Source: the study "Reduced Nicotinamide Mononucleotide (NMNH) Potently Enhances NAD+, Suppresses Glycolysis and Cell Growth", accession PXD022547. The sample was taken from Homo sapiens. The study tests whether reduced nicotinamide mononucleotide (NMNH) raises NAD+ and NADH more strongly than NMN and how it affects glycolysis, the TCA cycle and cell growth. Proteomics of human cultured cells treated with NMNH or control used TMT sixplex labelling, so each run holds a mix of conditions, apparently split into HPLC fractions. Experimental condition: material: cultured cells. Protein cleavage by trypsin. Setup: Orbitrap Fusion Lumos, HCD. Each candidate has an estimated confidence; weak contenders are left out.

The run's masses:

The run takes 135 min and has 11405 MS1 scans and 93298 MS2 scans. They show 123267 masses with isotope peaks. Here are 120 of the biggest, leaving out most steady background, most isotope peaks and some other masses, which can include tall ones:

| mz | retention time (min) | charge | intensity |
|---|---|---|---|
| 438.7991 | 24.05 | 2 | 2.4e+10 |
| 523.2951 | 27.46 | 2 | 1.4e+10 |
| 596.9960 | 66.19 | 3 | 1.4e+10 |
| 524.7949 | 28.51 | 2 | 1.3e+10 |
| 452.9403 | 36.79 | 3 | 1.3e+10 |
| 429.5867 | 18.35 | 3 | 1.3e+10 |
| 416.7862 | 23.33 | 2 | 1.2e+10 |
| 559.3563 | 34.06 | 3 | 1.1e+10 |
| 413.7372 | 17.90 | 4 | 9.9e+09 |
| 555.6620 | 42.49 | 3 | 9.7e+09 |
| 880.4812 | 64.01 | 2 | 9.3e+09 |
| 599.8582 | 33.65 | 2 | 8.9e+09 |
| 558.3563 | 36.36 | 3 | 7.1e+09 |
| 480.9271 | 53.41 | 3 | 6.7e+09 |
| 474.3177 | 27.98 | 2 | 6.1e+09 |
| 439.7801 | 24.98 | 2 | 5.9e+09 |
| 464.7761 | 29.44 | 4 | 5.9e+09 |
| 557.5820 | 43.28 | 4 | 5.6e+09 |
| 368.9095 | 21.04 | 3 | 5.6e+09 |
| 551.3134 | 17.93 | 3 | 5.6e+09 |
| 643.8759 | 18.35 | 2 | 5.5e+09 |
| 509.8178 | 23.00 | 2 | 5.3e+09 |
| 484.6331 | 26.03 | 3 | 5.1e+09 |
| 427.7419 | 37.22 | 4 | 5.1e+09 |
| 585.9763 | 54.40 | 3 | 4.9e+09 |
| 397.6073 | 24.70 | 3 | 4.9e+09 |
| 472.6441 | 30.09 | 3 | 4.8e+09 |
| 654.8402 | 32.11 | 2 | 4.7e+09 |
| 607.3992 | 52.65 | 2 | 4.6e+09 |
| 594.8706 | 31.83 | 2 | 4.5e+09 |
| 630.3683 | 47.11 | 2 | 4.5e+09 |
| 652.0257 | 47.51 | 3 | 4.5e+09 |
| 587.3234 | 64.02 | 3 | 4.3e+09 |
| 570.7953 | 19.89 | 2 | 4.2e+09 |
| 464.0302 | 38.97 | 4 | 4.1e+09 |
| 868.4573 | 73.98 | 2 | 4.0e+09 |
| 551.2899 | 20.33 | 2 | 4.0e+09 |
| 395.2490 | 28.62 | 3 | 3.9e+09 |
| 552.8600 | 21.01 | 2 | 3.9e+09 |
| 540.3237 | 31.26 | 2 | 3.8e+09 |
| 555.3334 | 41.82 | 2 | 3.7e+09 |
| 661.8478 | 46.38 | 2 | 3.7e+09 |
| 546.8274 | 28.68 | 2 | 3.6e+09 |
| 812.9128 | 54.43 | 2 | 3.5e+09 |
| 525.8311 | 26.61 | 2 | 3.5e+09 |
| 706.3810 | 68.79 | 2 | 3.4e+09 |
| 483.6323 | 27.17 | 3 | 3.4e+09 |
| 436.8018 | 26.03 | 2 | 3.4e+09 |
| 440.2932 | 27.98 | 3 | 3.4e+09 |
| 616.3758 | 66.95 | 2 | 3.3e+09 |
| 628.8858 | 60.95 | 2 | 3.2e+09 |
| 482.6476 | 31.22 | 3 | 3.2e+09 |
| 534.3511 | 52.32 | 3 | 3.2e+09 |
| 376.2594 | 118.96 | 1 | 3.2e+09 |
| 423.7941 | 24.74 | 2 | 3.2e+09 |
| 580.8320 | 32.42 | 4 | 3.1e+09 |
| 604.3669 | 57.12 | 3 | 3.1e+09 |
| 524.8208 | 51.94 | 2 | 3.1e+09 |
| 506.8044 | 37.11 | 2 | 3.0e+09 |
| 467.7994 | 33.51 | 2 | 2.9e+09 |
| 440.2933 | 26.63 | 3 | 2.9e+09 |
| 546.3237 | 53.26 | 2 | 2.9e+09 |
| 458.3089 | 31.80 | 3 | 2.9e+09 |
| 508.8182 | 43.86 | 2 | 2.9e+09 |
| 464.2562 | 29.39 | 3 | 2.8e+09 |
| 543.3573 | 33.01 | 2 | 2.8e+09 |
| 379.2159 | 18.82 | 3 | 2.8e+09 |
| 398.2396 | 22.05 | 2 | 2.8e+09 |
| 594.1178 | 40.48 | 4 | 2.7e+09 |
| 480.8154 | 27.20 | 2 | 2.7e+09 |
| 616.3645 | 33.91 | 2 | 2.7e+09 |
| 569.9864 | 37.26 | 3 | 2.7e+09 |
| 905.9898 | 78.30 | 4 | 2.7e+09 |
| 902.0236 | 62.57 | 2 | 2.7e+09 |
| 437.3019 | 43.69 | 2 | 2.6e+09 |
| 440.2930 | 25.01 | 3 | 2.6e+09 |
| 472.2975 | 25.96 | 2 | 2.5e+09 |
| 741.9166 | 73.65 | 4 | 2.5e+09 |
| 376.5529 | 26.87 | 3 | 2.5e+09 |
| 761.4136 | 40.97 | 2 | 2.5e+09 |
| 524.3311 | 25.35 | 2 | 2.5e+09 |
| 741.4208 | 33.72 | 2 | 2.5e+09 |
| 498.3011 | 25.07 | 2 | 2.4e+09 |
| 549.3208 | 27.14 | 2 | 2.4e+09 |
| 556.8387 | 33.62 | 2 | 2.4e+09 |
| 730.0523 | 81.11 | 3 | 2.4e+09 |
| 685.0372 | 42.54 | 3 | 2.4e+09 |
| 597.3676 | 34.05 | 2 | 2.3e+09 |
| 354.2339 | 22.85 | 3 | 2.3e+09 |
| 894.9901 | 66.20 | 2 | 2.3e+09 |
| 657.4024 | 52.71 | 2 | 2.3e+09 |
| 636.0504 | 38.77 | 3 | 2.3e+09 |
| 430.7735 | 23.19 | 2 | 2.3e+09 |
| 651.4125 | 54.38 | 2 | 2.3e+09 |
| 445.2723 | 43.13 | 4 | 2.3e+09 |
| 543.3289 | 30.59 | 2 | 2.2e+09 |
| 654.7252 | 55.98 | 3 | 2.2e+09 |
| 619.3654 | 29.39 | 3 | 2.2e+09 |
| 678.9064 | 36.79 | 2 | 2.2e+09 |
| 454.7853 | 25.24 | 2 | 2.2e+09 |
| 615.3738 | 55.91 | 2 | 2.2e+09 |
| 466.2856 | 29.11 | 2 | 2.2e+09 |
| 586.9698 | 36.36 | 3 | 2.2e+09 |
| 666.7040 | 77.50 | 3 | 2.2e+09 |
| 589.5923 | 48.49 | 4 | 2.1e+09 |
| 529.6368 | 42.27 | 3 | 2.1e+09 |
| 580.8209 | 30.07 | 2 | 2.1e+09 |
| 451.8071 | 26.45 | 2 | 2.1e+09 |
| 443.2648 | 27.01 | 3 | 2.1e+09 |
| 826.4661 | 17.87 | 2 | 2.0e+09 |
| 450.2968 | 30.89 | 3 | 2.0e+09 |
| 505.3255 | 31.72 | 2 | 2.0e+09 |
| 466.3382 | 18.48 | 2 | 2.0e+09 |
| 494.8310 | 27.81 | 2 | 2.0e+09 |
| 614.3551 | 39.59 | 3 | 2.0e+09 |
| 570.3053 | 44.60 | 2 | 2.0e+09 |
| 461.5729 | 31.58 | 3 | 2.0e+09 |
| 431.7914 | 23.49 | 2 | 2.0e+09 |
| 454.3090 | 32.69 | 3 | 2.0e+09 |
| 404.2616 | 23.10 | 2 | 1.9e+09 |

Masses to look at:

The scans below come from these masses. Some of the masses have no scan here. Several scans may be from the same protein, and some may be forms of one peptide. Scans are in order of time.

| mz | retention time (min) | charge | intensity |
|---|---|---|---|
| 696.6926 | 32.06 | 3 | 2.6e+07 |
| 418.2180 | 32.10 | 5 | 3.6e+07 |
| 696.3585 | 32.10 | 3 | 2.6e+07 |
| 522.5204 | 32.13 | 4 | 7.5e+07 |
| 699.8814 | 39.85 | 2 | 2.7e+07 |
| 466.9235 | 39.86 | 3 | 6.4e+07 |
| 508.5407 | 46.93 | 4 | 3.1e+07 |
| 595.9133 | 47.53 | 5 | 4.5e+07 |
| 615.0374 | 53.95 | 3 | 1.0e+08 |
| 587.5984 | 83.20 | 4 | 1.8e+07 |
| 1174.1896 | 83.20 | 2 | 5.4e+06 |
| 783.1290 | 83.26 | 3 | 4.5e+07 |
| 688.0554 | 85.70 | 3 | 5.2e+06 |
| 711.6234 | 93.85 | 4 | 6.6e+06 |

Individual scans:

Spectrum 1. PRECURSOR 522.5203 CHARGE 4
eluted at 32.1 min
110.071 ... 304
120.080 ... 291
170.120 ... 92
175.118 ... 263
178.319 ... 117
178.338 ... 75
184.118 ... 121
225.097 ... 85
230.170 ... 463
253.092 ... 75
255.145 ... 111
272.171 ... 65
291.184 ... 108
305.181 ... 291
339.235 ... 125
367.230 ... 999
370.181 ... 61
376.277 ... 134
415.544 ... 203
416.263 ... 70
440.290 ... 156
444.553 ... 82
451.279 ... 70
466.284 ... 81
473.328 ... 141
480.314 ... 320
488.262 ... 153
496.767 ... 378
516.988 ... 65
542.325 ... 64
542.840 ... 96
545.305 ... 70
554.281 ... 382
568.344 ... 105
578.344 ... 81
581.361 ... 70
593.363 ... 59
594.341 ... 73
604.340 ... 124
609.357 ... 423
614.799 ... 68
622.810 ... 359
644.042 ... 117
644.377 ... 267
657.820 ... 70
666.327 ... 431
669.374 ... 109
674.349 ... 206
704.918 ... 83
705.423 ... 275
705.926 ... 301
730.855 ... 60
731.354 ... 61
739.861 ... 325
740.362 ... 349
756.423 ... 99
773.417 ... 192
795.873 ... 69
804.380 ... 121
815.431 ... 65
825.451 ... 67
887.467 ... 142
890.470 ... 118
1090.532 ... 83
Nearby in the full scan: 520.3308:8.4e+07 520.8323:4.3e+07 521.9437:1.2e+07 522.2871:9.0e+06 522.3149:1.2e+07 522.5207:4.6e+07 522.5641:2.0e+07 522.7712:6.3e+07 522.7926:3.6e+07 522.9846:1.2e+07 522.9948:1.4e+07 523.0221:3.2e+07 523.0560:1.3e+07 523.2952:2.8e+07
Hits:
1. [TMT6plex]-HLEFSHDQYRELQR - 99%
Protein: N-acetylneuraminate-9-phosphate synthase (NANS, Q9NR45)
What each peak is:
ion	m/z
y1	175.118
y3	416.263
y4	545.305
y7²⁺	496.767
y8²⁺	554.281
y9²⁺	622.810
y9³⁺	415.544
y10²⁺	666.327
y10³⁺	444.553
y11²⁺	739.861
y12²⁺	804.380
b1	367.230
b1²⁺	184.118
b2	480.314
b3	609.357
b3²⁺	305.181
b4	756.423
y8-NH3	1090.532
y10-NH3²⁺	657.820
y11-H2O²⁺	730.855
y11-NH3²⁺	731.354
y12-NH3²⁺	795.873
b5-H2O	825.451
a1	339.235
a3	581.361
internal SH	225.097
internal HD	253.092
immonium H	110.071
immonium F	120.080
intact tag	230.170
y11²⁺ isotope	740.362

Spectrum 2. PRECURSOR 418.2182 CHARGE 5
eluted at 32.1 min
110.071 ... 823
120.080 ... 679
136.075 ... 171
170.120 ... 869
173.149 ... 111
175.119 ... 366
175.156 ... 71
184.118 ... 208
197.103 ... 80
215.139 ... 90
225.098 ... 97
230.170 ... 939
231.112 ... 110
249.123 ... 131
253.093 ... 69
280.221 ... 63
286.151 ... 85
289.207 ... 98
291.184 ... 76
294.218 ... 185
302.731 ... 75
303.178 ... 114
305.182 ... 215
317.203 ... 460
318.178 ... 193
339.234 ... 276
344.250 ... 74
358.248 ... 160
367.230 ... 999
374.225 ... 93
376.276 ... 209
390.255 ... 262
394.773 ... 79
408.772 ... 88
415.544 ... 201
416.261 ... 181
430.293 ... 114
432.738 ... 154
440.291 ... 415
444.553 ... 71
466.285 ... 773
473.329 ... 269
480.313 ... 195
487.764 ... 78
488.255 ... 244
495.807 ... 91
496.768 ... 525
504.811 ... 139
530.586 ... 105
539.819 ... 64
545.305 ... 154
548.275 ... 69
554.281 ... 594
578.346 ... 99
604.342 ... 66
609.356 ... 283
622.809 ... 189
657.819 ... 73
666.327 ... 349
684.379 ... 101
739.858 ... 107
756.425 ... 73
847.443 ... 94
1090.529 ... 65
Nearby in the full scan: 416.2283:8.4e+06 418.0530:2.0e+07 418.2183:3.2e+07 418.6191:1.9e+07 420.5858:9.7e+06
The same neutral mass as scan 1, at another charge and at about the same time. The peaks in common include scan 1's y4, y7²⁺, y8²⁺, y9²⁺, y9³⁺, y10²⁺, y10³⁺ and y11²⁺.
Hits:
1. [TMT6plex]-HLEFSHDQYRELQR - 99%
Protein: N-acetylneuraminate-9-phosphate synthase (NANS, Q9NR45)
What each peak is:
ion	m/z
y1	175.119
y2	303.178
y3	416.261
y4	545.305
y6²⁺	432.738
y7²⁺	496.768
y8²⁺	554.281
y9²⁺	622.809
y9³⁺	415.544
y10²⁺	666.327
y10³⁺	444.553
y11²⁺	739.858
b1	367.230
b1²⁺	184.118
b2	480.313
b3	609.356
b3²⁺	305.182
b4	756.425
b7²⁺	548.275
y2-NH3	286.151
y5-NH3	684.379
y6-NH3	847.443
y7-H2O²⁺	487.764
y7-NH3²⁺	488.255
y8-NH3	1090.529
y10-NH3²⁺	657.819
a1	339.234
internal SH-CO	197.103
internal SH	225.098
internal HD	253.093
immonium H	110.071
immonium F	120.080
immonium Y	136.075
intact tag	230.170

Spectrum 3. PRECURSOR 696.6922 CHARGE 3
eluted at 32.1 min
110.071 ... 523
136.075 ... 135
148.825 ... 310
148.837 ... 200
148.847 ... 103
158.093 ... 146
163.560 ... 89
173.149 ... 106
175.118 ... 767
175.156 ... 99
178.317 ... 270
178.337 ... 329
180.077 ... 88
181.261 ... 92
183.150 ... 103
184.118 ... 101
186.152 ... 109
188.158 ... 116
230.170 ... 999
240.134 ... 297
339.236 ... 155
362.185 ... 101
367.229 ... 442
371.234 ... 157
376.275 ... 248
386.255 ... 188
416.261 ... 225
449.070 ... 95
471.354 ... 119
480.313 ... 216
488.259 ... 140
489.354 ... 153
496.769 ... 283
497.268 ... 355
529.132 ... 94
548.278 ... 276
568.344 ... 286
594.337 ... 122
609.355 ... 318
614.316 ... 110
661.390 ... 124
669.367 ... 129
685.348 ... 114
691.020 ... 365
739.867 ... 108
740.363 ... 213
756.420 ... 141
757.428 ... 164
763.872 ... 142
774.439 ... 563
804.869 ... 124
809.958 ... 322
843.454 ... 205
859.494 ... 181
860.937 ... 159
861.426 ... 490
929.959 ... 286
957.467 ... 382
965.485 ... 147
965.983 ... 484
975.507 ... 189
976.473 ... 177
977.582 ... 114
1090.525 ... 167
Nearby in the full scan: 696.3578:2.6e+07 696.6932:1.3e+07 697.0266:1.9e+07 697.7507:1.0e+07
Hits:
1. [TMT6plex]-HLEFSHDQYRELQR as its M+1 isotope - 99%
Protein: N-acetylneuraminate-9-phosphate synthase (NANS, Q9NR45)
What each peak is:
ion	m/z
y1	175.118
y3	416.261
y7²⁺	496.769
y11²⁺	739.867
y13²⁺	860.937
b1	367.229
b1²⁺	184.118
b2	480.313
b3	609.355
b4	756.420
b5	843.454
b7²⁺	548.278
y1-NH3	158.093
y7-NH3	975.507
y7-NH3²⁺	488.259
y8-NH3	1090.525
a1	339.236
immonium H	110.071
immonium Y	136.075
intact tag	230.170
y7²⁺ isotope	497.268
y11²⁺ isotope	740.363
b4 isotope	757.428

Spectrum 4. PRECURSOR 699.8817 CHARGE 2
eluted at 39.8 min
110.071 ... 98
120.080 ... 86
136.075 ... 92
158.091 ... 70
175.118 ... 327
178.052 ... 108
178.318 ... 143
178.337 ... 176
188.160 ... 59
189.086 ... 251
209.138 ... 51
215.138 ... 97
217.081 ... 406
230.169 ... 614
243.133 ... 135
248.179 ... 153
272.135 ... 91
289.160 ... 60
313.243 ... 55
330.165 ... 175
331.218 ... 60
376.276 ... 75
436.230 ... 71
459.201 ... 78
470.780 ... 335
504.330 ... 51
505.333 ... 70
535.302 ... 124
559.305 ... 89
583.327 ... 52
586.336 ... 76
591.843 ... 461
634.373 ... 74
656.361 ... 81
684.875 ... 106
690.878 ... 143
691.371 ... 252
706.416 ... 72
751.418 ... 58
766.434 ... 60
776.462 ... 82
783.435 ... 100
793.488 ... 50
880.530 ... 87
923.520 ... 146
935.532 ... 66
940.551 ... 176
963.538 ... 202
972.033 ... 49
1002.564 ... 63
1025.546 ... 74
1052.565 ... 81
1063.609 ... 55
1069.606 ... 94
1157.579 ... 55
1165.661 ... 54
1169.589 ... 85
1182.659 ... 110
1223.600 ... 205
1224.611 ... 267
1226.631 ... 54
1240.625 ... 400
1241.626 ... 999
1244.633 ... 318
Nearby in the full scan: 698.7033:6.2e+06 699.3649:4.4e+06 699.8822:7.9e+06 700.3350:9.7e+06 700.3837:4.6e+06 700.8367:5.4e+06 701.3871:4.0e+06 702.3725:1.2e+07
Hits:
1. SELEFK[TMT6plex]FNR - 99%
Protein: N-acetylneuraminate-9-phosphate synthase (NANS, Q9NR45)
What each peak is:
ion	m/z
y1	175.118
y2	289.160
y3	436.230
y4	793.488
y5	940.551
y5²⁺	470.780
y6	1069.606
y6²⁺	535.302
y7²⁺	591.843
y8²⁺	656.361
b2	217.081
b3	330.165
b4	459.201
b6	963.538
y1-NH3	158.091
y2-NH3	272.135
y4-NH3	776.462
y5-NH3	923.520
y6-NH3	1052.565
y7-NH3	1165.661
y7-NH3²⁺	583.327
a2	189.086
a6	935.532
precursor-H2O²⁺	690.878
precursor-NH3²⁺	691.371
internal EL-CO	215.138
internal EL	243.133
internal FK[TMT6plex]	505.333
internal EFK[TMT6plex]	634.373
immonium F	120.080
intact tag	230.169

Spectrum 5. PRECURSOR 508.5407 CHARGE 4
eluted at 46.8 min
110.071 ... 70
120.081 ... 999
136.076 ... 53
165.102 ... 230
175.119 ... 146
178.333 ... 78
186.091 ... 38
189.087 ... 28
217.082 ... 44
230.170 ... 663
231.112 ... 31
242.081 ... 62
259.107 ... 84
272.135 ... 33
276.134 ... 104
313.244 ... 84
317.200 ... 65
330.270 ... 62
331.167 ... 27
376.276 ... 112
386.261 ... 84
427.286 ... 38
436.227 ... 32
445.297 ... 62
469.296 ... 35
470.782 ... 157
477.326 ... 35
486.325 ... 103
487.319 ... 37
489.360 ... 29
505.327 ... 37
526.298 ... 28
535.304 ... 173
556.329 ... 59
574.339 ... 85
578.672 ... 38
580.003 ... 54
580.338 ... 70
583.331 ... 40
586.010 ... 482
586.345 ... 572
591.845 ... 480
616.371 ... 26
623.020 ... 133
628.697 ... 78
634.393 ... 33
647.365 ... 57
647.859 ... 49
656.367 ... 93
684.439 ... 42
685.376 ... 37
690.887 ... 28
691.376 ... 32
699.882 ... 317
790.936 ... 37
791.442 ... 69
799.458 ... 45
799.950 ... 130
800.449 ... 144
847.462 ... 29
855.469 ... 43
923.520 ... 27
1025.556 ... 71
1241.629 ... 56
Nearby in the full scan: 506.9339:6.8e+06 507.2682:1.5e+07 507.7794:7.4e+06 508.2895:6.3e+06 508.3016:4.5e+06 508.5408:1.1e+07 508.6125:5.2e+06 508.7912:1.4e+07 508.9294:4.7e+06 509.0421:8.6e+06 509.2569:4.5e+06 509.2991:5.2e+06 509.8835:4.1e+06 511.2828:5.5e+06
Relative to scan 4, this peptide measures about 632.38 Da heavier. Shared peaks include scan 4's y1, y3, y5²⁺, y6²⁺, y7²⁺ and y8²⁺.
Hits:
1. FQK[TMT6plex]SELEFK[TMT6plex]FNR - 99%
Protein: N-acetylneuraminate-9-phosphate synthase (NANS, Q9NR45)
What each peak is:
ion	m/z
y1	175.119
y3	436.227
y5²⁺	470.782
y6²⁺	535.304
y7²⁺	591.845
y8²⁺	656.367
y9²⁺	699.882
y10³⁺	586.010
y11³⁺	628.697
b2	276.134
b3²⁺	317.200
y2-NH3	272.135
y6-H2O²⁺	526.298
y7-NH3²⁺	583.331
y8-H2O²⁺	647.365
y8-NH3²⁺	647.859
b2-NH3	259.107
b3-NH3	616.371
internal SE-CO	189.087
internal SE	217.082
internal K[TMT6plex]S-H2O	427.286
internal K[TMT6plex]S	445.297
internal QK[TMT6plex]	486.325
internal K[TMT6plex]SE-H2O	556.329
internal K[TMT6plex]SE	574.339
immonium F	120.081
intact tag	230.170
y10³⁺ isotope	586.345

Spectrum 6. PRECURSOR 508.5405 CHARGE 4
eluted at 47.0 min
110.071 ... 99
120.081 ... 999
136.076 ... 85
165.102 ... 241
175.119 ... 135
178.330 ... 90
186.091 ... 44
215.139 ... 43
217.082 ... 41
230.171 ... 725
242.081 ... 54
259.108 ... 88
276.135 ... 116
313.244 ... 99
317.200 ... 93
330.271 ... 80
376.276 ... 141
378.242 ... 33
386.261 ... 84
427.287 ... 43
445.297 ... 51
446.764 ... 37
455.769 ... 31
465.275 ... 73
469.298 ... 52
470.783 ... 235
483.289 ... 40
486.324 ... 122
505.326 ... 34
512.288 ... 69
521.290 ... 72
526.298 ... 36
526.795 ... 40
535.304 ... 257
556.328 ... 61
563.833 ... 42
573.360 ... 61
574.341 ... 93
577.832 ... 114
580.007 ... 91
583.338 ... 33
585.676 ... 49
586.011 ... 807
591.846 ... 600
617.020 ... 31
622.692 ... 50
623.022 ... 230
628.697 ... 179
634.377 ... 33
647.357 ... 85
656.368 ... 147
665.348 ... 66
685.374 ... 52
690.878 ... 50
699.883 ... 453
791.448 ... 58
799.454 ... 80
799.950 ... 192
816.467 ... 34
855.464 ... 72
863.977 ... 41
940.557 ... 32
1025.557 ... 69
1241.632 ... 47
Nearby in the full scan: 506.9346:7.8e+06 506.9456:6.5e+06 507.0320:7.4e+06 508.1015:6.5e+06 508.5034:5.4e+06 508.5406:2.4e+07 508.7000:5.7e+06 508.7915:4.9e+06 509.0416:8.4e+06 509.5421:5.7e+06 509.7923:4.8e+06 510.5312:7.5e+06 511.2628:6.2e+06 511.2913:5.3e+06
Same precursor as scan 5 and at about the same time. Shared peaks include that scan's y1, y5²⁺, y6²⁺, y7²⁺, y8²⁺, y9²⁺, y10³⁺ and y11³⁺.
Hits:
1. FQK[TMT6plex]SELEFK[TMT6plex]FNR - 99%
Protein: N-acetylneuraminate-9-phosphate synthase (NANS, Q9NR45)
What each peak is:
ion	m/z
y1	175.119
y5	940.557
y5²⁺	470.783
y6²⁺	535.304
y7²⁺	591.846
y8²⁺	656.368
y9²⁺	699.883
y10³⁺	586.011
y11³⁺	628.697
b2	276.135
b3²⁺	317.200
y6-H2O²⁺	526.298
y6-NH3²⁺	526.795
y7-NH3²⁺	583.338
y8-H2O²⁺	647.357
y9-H2O²⁺	690.878
b2-NH3	259.108
internal SE	217.082
internal K[TMT6plex]S-H2O	427.287
internal K[TMT6plex]S	445.297
internal QK[TMT6plex]	486.324
internal K[TMT6plex]SE-H2O	556.328
internal QK[TMT6plex]S	573.360
internal K[TMT6plex]SE	574.341
internal EFK[TMT6plex]	634.377
immonium F	120.081
intact tag	230.171

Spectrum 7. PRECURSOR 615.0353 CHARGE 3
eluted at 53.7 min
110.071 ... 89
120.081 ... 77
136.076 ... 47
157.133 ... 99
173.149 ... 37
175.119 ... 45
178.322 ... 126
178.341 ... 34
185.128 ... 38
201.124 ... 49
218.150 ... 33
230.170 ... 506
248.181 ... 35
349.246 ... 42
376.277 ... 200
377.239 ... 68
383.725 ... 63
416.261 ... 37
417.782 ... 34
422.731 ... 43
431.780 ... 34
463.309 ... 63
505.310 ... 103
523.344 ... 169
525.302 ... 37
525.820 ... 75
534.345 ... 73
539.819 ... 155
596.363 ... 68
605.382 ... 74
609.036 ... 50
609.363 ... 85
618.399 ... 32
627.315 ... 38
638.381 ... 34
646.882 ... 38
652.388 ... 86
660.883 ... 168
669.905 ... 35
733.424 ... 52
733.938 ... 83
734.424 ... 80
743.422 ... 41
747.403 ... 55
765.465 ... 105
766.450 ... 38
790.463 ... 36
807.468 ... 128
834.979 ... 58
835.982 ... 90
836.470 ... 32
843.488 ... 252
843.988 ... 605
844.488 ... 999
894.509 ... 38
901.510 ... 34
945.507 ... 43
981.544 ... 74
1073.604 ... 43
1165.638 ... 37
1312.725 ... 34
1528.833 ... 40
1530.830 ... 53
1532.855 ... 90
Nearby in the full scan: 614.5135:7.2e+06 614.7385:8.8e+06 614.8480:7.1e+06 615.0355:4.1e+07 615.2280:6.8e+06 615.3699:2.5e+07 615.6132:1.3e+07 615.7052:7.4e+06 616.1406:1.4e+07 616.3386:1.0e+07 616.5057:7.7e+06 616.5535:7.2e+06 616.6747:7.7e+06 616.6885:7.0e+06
Hits:
1. [TMT6plex]-FQK[TMT6plex]SELEFK[TMT6plex] - 99%
Protein: N-acetylneuraminate-9-phosphate synthase (NANS, Q9NR45)
What each peak is:
ion	m/z
y1	376.277
y2	523.344
y3	652.388
y4	765.465
y5	894.509
y6	981.544
y7²⁺	669.905
y8²⁺	733.938
b1	377.239
b3²⁺	431.780
b5²⁺	539.819
b6²⁺	596.363
b7²⁺	660.883
b8²⁺	734.424
a1	349.246
precursor-H2O³⁺	609.036
precursor-NH3³⁺	609.363
immonium F	120.081
intact tag	230.170

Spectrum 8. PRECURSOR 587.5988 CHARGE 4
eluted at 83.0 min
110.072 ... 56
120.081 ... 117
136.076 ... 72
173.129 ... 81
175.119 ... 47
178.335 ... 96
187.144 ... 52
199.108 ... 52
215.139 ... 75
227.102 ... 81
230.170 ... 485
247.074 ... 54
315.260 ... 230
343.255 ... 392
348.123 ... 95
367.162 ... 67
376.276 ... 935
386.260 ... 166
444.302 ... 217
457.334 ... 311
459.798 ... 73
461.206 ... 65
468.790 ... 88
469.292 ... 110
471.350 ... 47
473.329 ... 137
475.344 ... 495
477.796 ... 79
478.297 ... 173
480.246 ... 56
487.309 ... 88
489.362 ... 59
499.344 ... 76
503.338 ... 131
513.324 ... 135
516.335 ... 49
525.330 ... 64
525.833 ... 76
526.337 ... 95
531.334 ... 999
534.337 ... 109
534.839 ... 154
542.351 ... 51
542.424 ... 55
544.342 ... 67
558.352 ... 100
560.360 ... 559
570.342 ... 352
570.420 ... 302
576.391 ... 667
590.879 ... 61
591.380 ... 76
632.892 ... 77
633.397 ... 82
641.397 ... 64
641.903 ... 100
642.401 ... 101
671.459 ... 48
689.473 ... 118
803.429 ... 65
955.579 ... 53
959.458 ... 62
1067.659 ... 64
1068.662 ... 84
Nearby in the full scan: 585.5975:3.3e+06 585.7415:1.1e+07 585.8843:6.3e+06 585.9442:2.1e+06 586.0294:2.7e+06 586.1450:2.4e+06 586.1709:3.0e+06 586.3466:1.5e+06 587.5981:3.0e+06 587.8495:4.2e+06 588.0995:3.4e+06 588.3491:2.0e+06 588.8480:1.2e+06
Hits:
1. VK[TMT6plex]IPEGTILTMDMLTVK[TMT6plex] - 99%
Protein: N-acetylneuraminate-9-phosphate synthase (NANS, Q9NR45)
What each peak is:
ion	m/z
y1	376.276
y2	475.344
y3	576.391
y4	689.473
b2	457.334
b3	570.420
b7²⁺	477.796
b8	1067.659
b8²⁺	534.337
b9²⁺	590.879
b10²⁺	641.397
y4-H2O	671.459
b7-H2O²⁺	468.790
b8-H2O²⁺	525.330
b10-NH3²⁺	632.892
a3	542.424
internal TMD	348.123
internal LTMD	461.206
intact tag	230.170
b8-H2O²⁺ isotope	525.833
b8-H2O²⁺ 2nd isotope	526.337
b9²⁺ isotope	591.380
b10-NH3²⁺ isotope	633.397
b10²⁺ isotope	641.903
b10²⁺ 2nd isotope	642.401
b8 isotope	1068.662

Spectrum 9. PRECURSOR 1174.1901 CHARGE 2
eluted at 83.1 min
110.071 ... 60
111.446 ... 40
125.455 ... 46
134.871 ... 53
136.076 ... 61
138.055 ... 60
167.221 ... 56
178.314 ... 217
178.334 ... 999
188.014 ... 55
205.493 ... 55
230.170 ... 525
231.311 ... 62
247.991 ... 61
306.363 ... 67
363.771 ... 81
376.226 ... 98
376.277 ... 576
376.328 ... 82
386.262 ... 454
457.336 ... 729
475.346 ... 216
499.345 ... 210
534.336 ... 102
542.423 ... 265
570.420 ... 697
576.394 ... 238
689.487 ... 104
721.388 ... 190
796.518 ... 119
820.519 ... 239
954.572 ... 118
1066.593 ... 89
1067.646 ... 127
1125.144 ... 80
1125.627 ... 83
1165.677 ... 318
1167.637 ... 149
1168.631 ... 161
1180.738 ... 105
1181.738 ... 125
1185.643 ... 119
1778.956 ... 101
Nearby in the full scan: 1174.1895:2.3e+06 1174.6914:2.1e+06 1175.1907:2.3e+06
The same neutral mass as scan 8, in a different charge state and at about the same time. Recurring here: that scan's b2, b3, b8²⁺, y1, y2, y3 and y4.
Hits:
1. VK[TMT6plex]IPEGTILTMDMLTVK[TMT6plex] - 99%
Protein: N-acetylneuraminate-9-phosphate synthase (NANS, Q9NR45)
What each peak is:
ion	m/z
y1	376.277
y2	475.346
y3	576.394
y4	689.487
y5	820.519
y7	1066.593
y8	1167.637
b2	457.336
b3	570.420
b5	796.518
b7	954.572
b8²⁺	534.336
b9	1180.738
a3	542.423
precursor-NH3²⁺	1165.677
intact tag	230.170
y8 isotope	1168.631
b9 isotope	1181.738

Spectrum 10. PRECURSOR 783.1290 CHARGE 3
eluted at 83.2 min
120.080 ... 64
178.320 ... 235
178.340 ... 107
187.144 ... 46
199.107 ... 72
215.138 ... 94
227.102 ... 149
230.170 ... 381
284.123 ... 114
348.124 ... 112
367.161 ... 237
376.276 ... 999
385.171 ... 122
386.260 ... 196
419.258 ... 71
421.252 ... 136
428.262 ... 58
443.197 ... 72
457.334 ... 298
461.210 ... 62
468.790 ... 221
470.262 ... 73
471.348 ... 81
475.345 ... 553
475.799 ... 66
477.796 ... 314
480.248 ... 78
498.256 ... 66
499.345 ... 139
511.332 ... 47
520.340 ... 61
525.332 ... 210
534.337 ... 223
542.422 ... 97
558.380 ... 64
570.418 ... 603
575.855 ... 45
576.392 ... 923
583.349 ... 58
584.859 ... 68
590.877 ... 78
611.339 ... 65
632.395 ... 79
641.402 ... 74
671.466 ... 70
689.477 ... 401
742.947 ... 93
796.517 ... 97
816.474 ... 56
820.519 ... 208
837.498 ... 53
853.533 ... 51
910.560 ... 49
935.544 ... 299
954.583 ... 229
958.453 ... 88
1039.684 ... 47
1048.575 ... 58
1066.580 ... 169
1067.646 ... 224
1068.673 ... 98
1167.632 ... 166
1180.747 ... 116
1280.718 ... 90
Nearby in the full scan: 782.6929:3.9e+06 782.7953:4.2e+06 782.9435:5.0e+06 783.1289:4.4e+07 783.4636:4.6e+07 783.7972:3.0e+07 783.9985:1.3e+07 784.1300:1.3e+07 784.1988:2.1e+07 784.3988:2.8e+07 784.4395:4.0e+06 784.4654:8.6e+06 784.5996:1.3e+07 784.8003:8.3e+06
The same neutral mass as scan 9, at another charge and at about the same time. The peaks in common include that scan's b9, y1, y2, y3, y4, y5, y7 and y8.
Hits:
1. VK[TMT6plex]IPEGTILTMDMLTVK[TMT6plex] - 99%
Protein: N-acetylneuraminate-9-phosphate synthase (NANS, Q9NR45)
What each peak is:
ion	m/z
y1	376.276
y2	475.345
y3	576.392
y4	689.477
y5	820.519
y6	935.544
y7	1066.580
y8	1167.632
y9	1280.718
b2	457.334
b3	570.418
b5	796.517
b6	853.533
b7	954.583
b7²⁺	477.796
b8²⁺	534.337
b9	1180.747
b9²⁺	590.877
b10²⁺	641.402
y3-H2O	558.380
y4-H2O	671.466
y7-H2O	1048.575
b7-H2O²⁺	468.790
b8-H2O²⁺	525.332
b10-H2O²⁺	632.395
a3	542.422
internal TI-CO	187.144
internal PE-CO	199.107
internal TI	215.138
internal PE	227.102
internal PEG	284.123
internal TMD	348.124
internal PEGT	385.171
internal LTMD	461.210
internal K[TMT6plex]I	471.348
internal PEGTI	498.256
internal PEGTIL	611.339
intact tag	230.170

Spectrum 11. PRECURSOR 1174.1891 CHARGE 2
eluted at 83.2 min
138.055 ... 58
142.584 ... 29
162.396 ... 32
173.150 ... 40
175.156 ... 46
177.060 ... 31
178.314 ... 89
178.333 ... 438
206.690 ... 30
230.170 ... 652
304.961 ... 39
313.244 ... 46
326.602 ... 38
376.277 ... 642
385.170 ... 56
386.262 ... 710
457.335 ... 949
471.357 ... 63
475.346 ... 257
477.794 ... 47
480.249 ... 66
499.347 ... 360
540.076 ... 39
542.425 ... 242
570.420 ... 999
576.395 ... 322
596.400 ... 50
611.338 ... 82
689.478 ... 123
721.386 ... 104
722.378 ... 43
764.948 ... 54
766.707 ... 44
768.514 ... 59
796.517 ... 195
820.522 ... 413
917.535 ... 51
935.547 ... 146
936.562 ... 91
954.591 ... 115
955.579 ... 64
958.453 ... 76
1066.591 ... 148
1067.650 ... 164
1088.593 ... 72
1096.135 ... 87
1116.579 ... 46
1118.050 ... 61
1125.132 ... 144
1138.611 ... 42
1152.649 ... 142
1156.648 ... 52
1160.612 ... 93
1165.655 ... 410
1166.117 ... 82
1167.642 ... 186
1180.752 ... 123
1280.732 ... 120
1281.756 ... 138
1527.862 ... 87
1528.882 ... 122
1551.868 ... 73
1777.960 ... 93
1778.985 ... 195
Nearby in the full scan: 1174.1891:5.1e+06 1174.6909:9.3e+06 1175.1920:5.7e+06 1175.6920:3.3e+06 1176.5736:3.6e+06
Same neutral mass as scan 10, at another charge and at about the same time. Shared peaks include that scan's y2, y3, y4, y5, y6, y7, y8 and y9.
Hits:
1. VK[TMT6plex]IPEGTILTMDMLTVK[TMT6plex] - 99%
Protein: N-acetylneuraminate-9-phosphate synthase (NANS, Q9NR45)
What each peak is:
ion	m/z
y1	376.277
y2	475.346
y3	576.395
y4	689.478
y5	820.522
y6	935.547
y7	1066.591
y8	1167.642
y9	1280.732
y12	1551.868
y14	1777.960
b2	457.335
b3	570.420
b5	796.517
b7	954.591
b9	1180.752
b12	1527.862
y6-H2O	917.535
b7-H2O	936.562
a3	542.425
internal PEGTIL	611.338
intact tag	230.170

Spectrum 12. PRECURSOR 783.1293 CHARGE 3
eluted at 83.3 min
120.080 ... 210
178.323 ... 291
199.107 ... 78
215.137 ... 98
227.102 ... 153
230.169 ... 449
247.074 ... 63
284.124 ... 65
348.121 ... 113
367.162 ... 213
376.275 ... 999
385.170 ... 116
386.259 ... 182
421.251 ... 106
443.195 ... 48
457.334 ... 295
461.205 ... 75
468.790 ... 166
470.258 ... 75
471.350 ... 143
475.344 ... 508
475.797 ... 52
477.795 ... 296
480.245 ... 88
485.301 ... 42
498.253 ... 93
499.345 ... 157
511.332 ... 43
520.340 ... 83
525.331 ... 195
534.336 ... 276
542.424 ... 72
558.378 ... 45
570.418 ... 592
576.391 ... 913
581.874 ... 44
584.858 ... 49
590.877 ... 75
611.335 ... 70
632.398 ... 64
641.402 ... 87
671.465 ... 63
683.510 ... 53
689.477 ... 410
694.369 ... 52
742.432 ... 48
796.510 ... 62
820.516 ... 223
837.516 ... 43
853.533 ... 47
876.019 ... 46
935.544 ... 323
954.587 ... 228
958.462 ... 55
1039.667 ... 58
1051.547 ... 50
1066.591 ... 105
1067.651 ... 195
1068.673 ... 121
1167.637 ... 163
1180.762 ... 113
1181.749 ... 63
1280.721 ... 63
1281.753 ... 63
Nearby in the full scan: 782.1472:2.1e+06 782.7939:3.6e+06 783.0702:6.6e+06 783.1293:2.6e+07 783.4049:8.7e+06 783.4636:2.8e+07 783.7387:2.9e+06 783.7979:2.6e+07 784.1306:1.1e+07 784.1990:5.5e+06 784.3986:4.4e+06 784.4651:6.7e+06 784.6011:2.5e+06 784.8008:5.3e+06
Same neutral mass as scan 8, at another charge and at about the same time. Shared peaks include that scan's b7²⁺, b8²⁺, b9²⁺, b10²⁺, y1, y2, y3 and y4.
Hits:
1. VK[TMT6plex]IPEGTILTMDMLTVK[TMT6plex] - 99%
Protein: N-acetylneuraminate-9-phosphate synthase (NANS, Q9NR45)
What each peak is:
ion	m/z
y1	376.275
y2	475.344
y3	576.391
y4	689.477
y5	820.516
y6	935.544
y7	1066.591
y8	1167.637
y9	1280.721
b2	457.334
b3	570.418
b5	796.510
b6	853.533
b7	954.587
b7²⁺	477.795
b8²⁺	534.336
b9²⁺	590.877
b10²⁺	641.402
y3-H2O	558.378
y4-H2O	671.465
b7-H2O²⁺	468.790
b8-H2O²⁺	525.331
b9-H2O²⁺	581.874
b10-H2O²⁺	632.398
a3	542.424
internal PE-CO	199.107
internal TI	215.137
internal PE	227.102
internal MD	247.074
internal PEG	284.124
internal TMD	348.121
internal PEGT	385.170
internal LTMD	461.205
internal K[TMT6plex]I	471.350
internal PEGTI	498.253
intact tag	230.169

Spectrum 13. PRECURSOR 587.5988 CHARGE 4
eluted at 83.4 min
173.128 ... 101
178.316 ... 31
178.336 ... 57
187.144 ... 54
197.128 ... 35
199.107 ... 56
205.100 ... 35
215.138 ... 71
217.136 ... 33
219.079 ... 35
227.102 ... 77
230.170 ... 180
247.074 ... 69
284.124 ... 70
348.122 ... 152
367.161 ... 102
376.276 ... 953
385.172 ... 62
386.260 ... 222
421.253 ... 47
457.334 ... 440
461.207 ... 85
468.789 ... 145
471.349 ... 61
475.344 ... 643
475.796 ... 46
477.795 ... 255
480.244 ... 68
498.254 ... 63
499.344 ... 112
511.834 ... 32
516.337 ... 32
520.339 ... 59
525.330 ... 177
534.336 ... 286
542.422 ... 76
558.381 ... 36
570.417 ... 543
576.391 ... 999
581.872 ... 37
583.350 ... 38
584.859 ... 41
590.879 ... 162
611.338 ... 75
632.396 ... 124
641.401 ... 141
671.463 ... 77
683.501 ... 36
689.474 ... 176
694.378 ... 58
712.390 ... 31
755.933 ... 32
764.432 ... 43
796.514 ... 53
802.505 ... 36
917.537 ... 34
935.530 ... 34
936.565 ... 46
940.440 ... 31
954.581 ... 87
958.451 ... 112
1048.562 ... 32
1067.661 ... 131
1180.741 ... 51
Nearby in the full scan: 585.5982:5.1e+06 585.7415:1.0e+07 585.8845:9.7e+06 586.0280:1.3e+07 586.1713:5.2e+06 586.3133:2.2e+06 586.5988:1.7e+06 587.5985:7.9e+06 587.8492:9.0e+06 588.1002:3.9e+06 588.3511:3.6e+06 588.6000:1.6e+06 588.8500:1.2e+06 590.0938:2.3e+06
Same precursor as scan 8 and at about the same time. Recurring here: scan 8's b8, b8²⁺, b9²⁺, b10²⁺, y1, y2, y3 and y4.
Hits:
1. VK[TMT6plex]IPEGTILTMDMLTVK[TMT6plex] - 99%
Protein: N-acetylneuraminate-9-phosphate synthase (NANS, Q9NR45)
What each peak is:
ion	m/z
y1	376.276
y2	475.344
y3	576.391
y4	689.474
b2	457.334
b3	570.417
b5	796.514
b7	954.581
b7²⁺	477.795
b8	1067.661
b8²⁺	534.336
b9	1180.741
b9²⁺	590.879
b10²⁺	641.401
b12²⁺	764.432
y3-H2O	558.381
y4-H2O	671.463
y5-H2O	802.505
y6-H2O	917.537
b7-H2O	936.565
b7-H2O²⁺	468.789
b8-H2O²⁺	525.330
b9-H2O²⁺	581.872
b10-H2O²⁺	632.396
a3	542.422
internal TI-CO	187.144
internal TI-H2O	197.128
internal PE-CO	199.107
internal TI	215.138
internal MD-CO	219.079
internal PE	227.102
internal MD	247.074
internal PEG	284.124
internal TMD	348.122
internal PEGT	385.172
internal LTMD	461.207
internal K[TMT6plex]I	471.349
internal PEGTI	498.254
internal PEGTIL	611.338
intact tag	230.170

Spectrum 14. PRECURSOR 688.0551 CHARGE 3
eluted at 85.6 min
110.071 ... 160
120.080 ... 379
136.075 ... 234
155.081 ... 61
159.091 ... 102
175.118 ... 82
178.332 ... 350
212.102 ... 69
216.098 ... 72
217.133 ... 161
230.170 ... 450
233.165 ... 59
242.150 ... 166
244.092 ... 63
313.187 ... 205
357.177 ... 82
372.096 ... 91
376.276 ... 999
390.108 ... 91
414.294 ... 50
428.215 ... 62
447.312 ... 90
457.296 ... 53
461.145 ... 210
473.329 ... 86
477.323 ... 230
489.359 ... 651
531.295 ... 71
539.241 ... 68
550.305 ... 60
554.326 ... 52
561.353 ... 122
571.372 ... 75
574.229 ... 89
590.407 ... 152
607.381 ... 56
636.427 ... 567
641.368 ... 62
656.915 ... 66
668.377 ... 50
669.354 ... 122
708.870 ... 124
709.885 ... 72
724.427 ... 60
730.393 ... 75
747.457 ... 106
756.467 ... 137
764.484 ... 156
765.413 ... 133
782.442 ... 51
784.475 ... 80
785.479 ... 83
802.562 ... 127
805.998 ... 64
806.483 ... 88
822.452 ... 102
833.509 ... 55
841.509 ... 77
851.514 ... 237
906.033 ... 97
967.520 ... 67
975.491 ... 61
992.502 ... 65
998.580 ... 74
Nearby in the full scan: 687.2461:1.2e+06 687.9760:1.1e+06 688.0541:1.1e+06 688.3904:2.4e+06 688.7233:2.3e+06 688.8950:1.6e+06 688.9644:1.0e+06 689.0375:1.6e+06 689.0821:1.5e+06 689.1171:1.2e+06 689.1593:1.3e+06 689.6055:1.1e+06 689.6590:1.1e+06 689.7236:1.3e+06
Hits:
1. IQAINEIGAGPFSQFIK[TMT6plex] - 99%
Protein: Fibronectin type III domain-containing protein 3B (FNDC3B, Q53EP0)
What each peak is:
ion	m/z
y1	376.276
y2	489.359
y3	636.427
y4	764.484
y5	851.514
y6	998.580
b2	242.150
b3	313.187
b6	669.354
b7	782.442
b10	967.520
y4-NH3	747.457
y5-H2O	833.509
b7-NH3	765.413
internal GP	155.081
internal SQ	216.098
internal NE	244.092
internal INE	357.177
internal AINE	428.215
immonium F	120.080
intact tag	230.170

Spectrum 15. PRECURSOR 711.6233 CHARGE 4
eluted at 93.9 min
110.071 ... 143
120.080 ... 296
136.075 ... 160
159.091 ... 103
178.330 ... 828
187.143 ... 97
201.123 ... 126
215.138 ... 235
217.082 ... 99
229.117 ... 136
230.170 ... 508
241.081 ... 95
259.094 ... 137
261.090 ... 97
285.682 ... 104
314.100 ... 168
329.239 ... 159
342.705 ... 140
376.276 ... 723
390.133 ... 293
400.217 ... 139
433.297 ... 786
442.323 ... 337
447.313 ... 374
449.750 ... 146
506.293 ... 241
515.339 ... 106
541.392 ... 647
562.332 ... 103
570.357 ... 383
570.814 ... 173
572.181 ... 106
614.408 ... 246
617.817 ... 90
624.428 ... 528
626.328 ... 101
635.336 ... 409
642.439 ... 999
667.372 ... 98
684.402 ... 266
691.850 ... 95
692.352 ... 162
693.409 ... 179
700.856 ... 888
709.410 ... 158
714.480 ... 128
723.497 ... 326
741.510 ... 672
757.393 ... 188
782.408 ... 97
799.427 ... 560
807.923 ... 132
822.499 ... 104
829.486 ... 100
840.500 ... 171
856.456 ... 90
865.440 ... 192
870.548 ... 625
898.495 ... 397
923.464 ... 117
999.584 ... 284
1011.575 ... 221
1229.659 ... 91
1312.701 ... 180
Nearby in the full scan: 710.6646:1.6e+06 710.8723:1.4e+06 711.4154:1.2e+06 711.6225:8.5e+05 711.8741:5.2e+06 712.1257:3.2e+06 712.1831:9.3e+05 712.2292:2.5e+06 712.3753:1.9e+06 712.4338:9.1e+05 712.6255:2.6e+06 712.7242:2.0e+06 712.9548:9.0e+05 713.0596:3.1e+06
Hits:
1. [TMT6plex]-VLVTVEEDDTIMEELVDNHGK[TMT6plex] - 99%
Protein: N-acetylneuraminate-9-phosphate synthase (NANS, Q9NR45)
What each peak is:
ion	m/z
y1	376.276
y2	433.297
y3	570.357
y3²⁺	285.682
y4	684.402
y4²⁺	342.705
y5	799.427
y5²⁺	400.217
y6	898.495
y6²⁺	449.750
y7	1011.575
y7²⁺	506.293
y8²⁺	570.814
y9²⁺	635.336
y10²⁺	700.856
y11²⁺	757.393
y12²⁺	807.923
y13²⁺	865.440
b1	329.239
b2	442.323
b3	541.392
b4	642.439
b5	741.510
b6	870.548
b7	999.584
y4-NH3	667.372
y5-NH3	782.408
y9-H2O²⁺	626.328
y10-H2O²⁺	691.850
b4-H2O	624.428
b5-H2O	723.497
internal TI-CO	187.143
internal VT	201.123
internal TI	215.138
internal DT	217.082
internal VE	229.117
internal EE-H2O	241.081
internal EE	259.094
internal ME	261.090
internal MEE	390.133
immonium H	110.071
intact tag	230.170

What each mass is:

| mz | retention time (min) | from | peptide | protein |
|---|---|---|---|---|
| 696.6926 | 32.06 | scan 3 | [TMT6plex]-HLEFSHDQYRELQR as its M+1 isotope | NANS |
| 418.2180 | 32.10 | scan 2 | [TMT6plex]-HLEFSHDQYRELQR | NANS |
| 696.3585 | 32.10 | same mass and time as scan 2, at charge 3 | [TMT6plex]-HLEFSHDQYRELQR | NANS |
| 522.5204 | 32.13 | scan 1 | [TMT6plex]-HLEFSHDQYRELQR | NANS |
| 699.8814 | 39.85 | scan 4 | SELEFK[TMT6plex]FNR | NANS |
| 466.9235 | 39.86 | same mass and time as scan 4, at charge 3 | SELEFK[TMT6plex]FNR | NANS |
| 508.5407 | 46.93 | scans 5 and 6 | FQK[TMT6plex]SELEFK[TMT6plex]FNR | NANS |
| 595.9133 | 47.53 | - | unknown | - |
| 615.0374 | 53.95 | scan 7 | [TMT6plex]-FQK[TMT6plex]SELEFK[TMT6plex] | NANS |
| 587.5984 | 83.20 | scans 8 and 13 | VK[TMT6plex]IPEGTILTMDMLTVK[TMT6plex] | NANS |
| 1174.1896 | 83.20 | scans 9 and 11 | VK[TMT6plex]IPEGTILTMDMLTVK[TMT6plex] | NANS |
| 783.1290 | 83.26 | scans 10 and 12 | VK[TMT6plex]IPEGTILTMDMLTVK[TMT6plex] | NANS |
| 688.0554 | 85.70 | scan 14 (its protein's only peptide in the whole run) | IQAINEIGAGPFSQFIK[TMT6plex] | FNDC3B (rests on one peptide) |
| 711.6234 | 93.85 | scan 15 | [TMT6plex]-VLVTVEEDDTIMEELVDNHGK[TMT6plex] | NANS |

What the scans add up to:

- Scans 1, 2, 3, 4, 5, 6, 7, 8, 9, 10, 11, 12, 13 and 15: 6 peptides of N-acetylneuraminate-9-phosphate synthase (NANS, Q9NR45). These scans cover residues 53-64, 87-100, 299-315 and 335-355 of its 359 residues.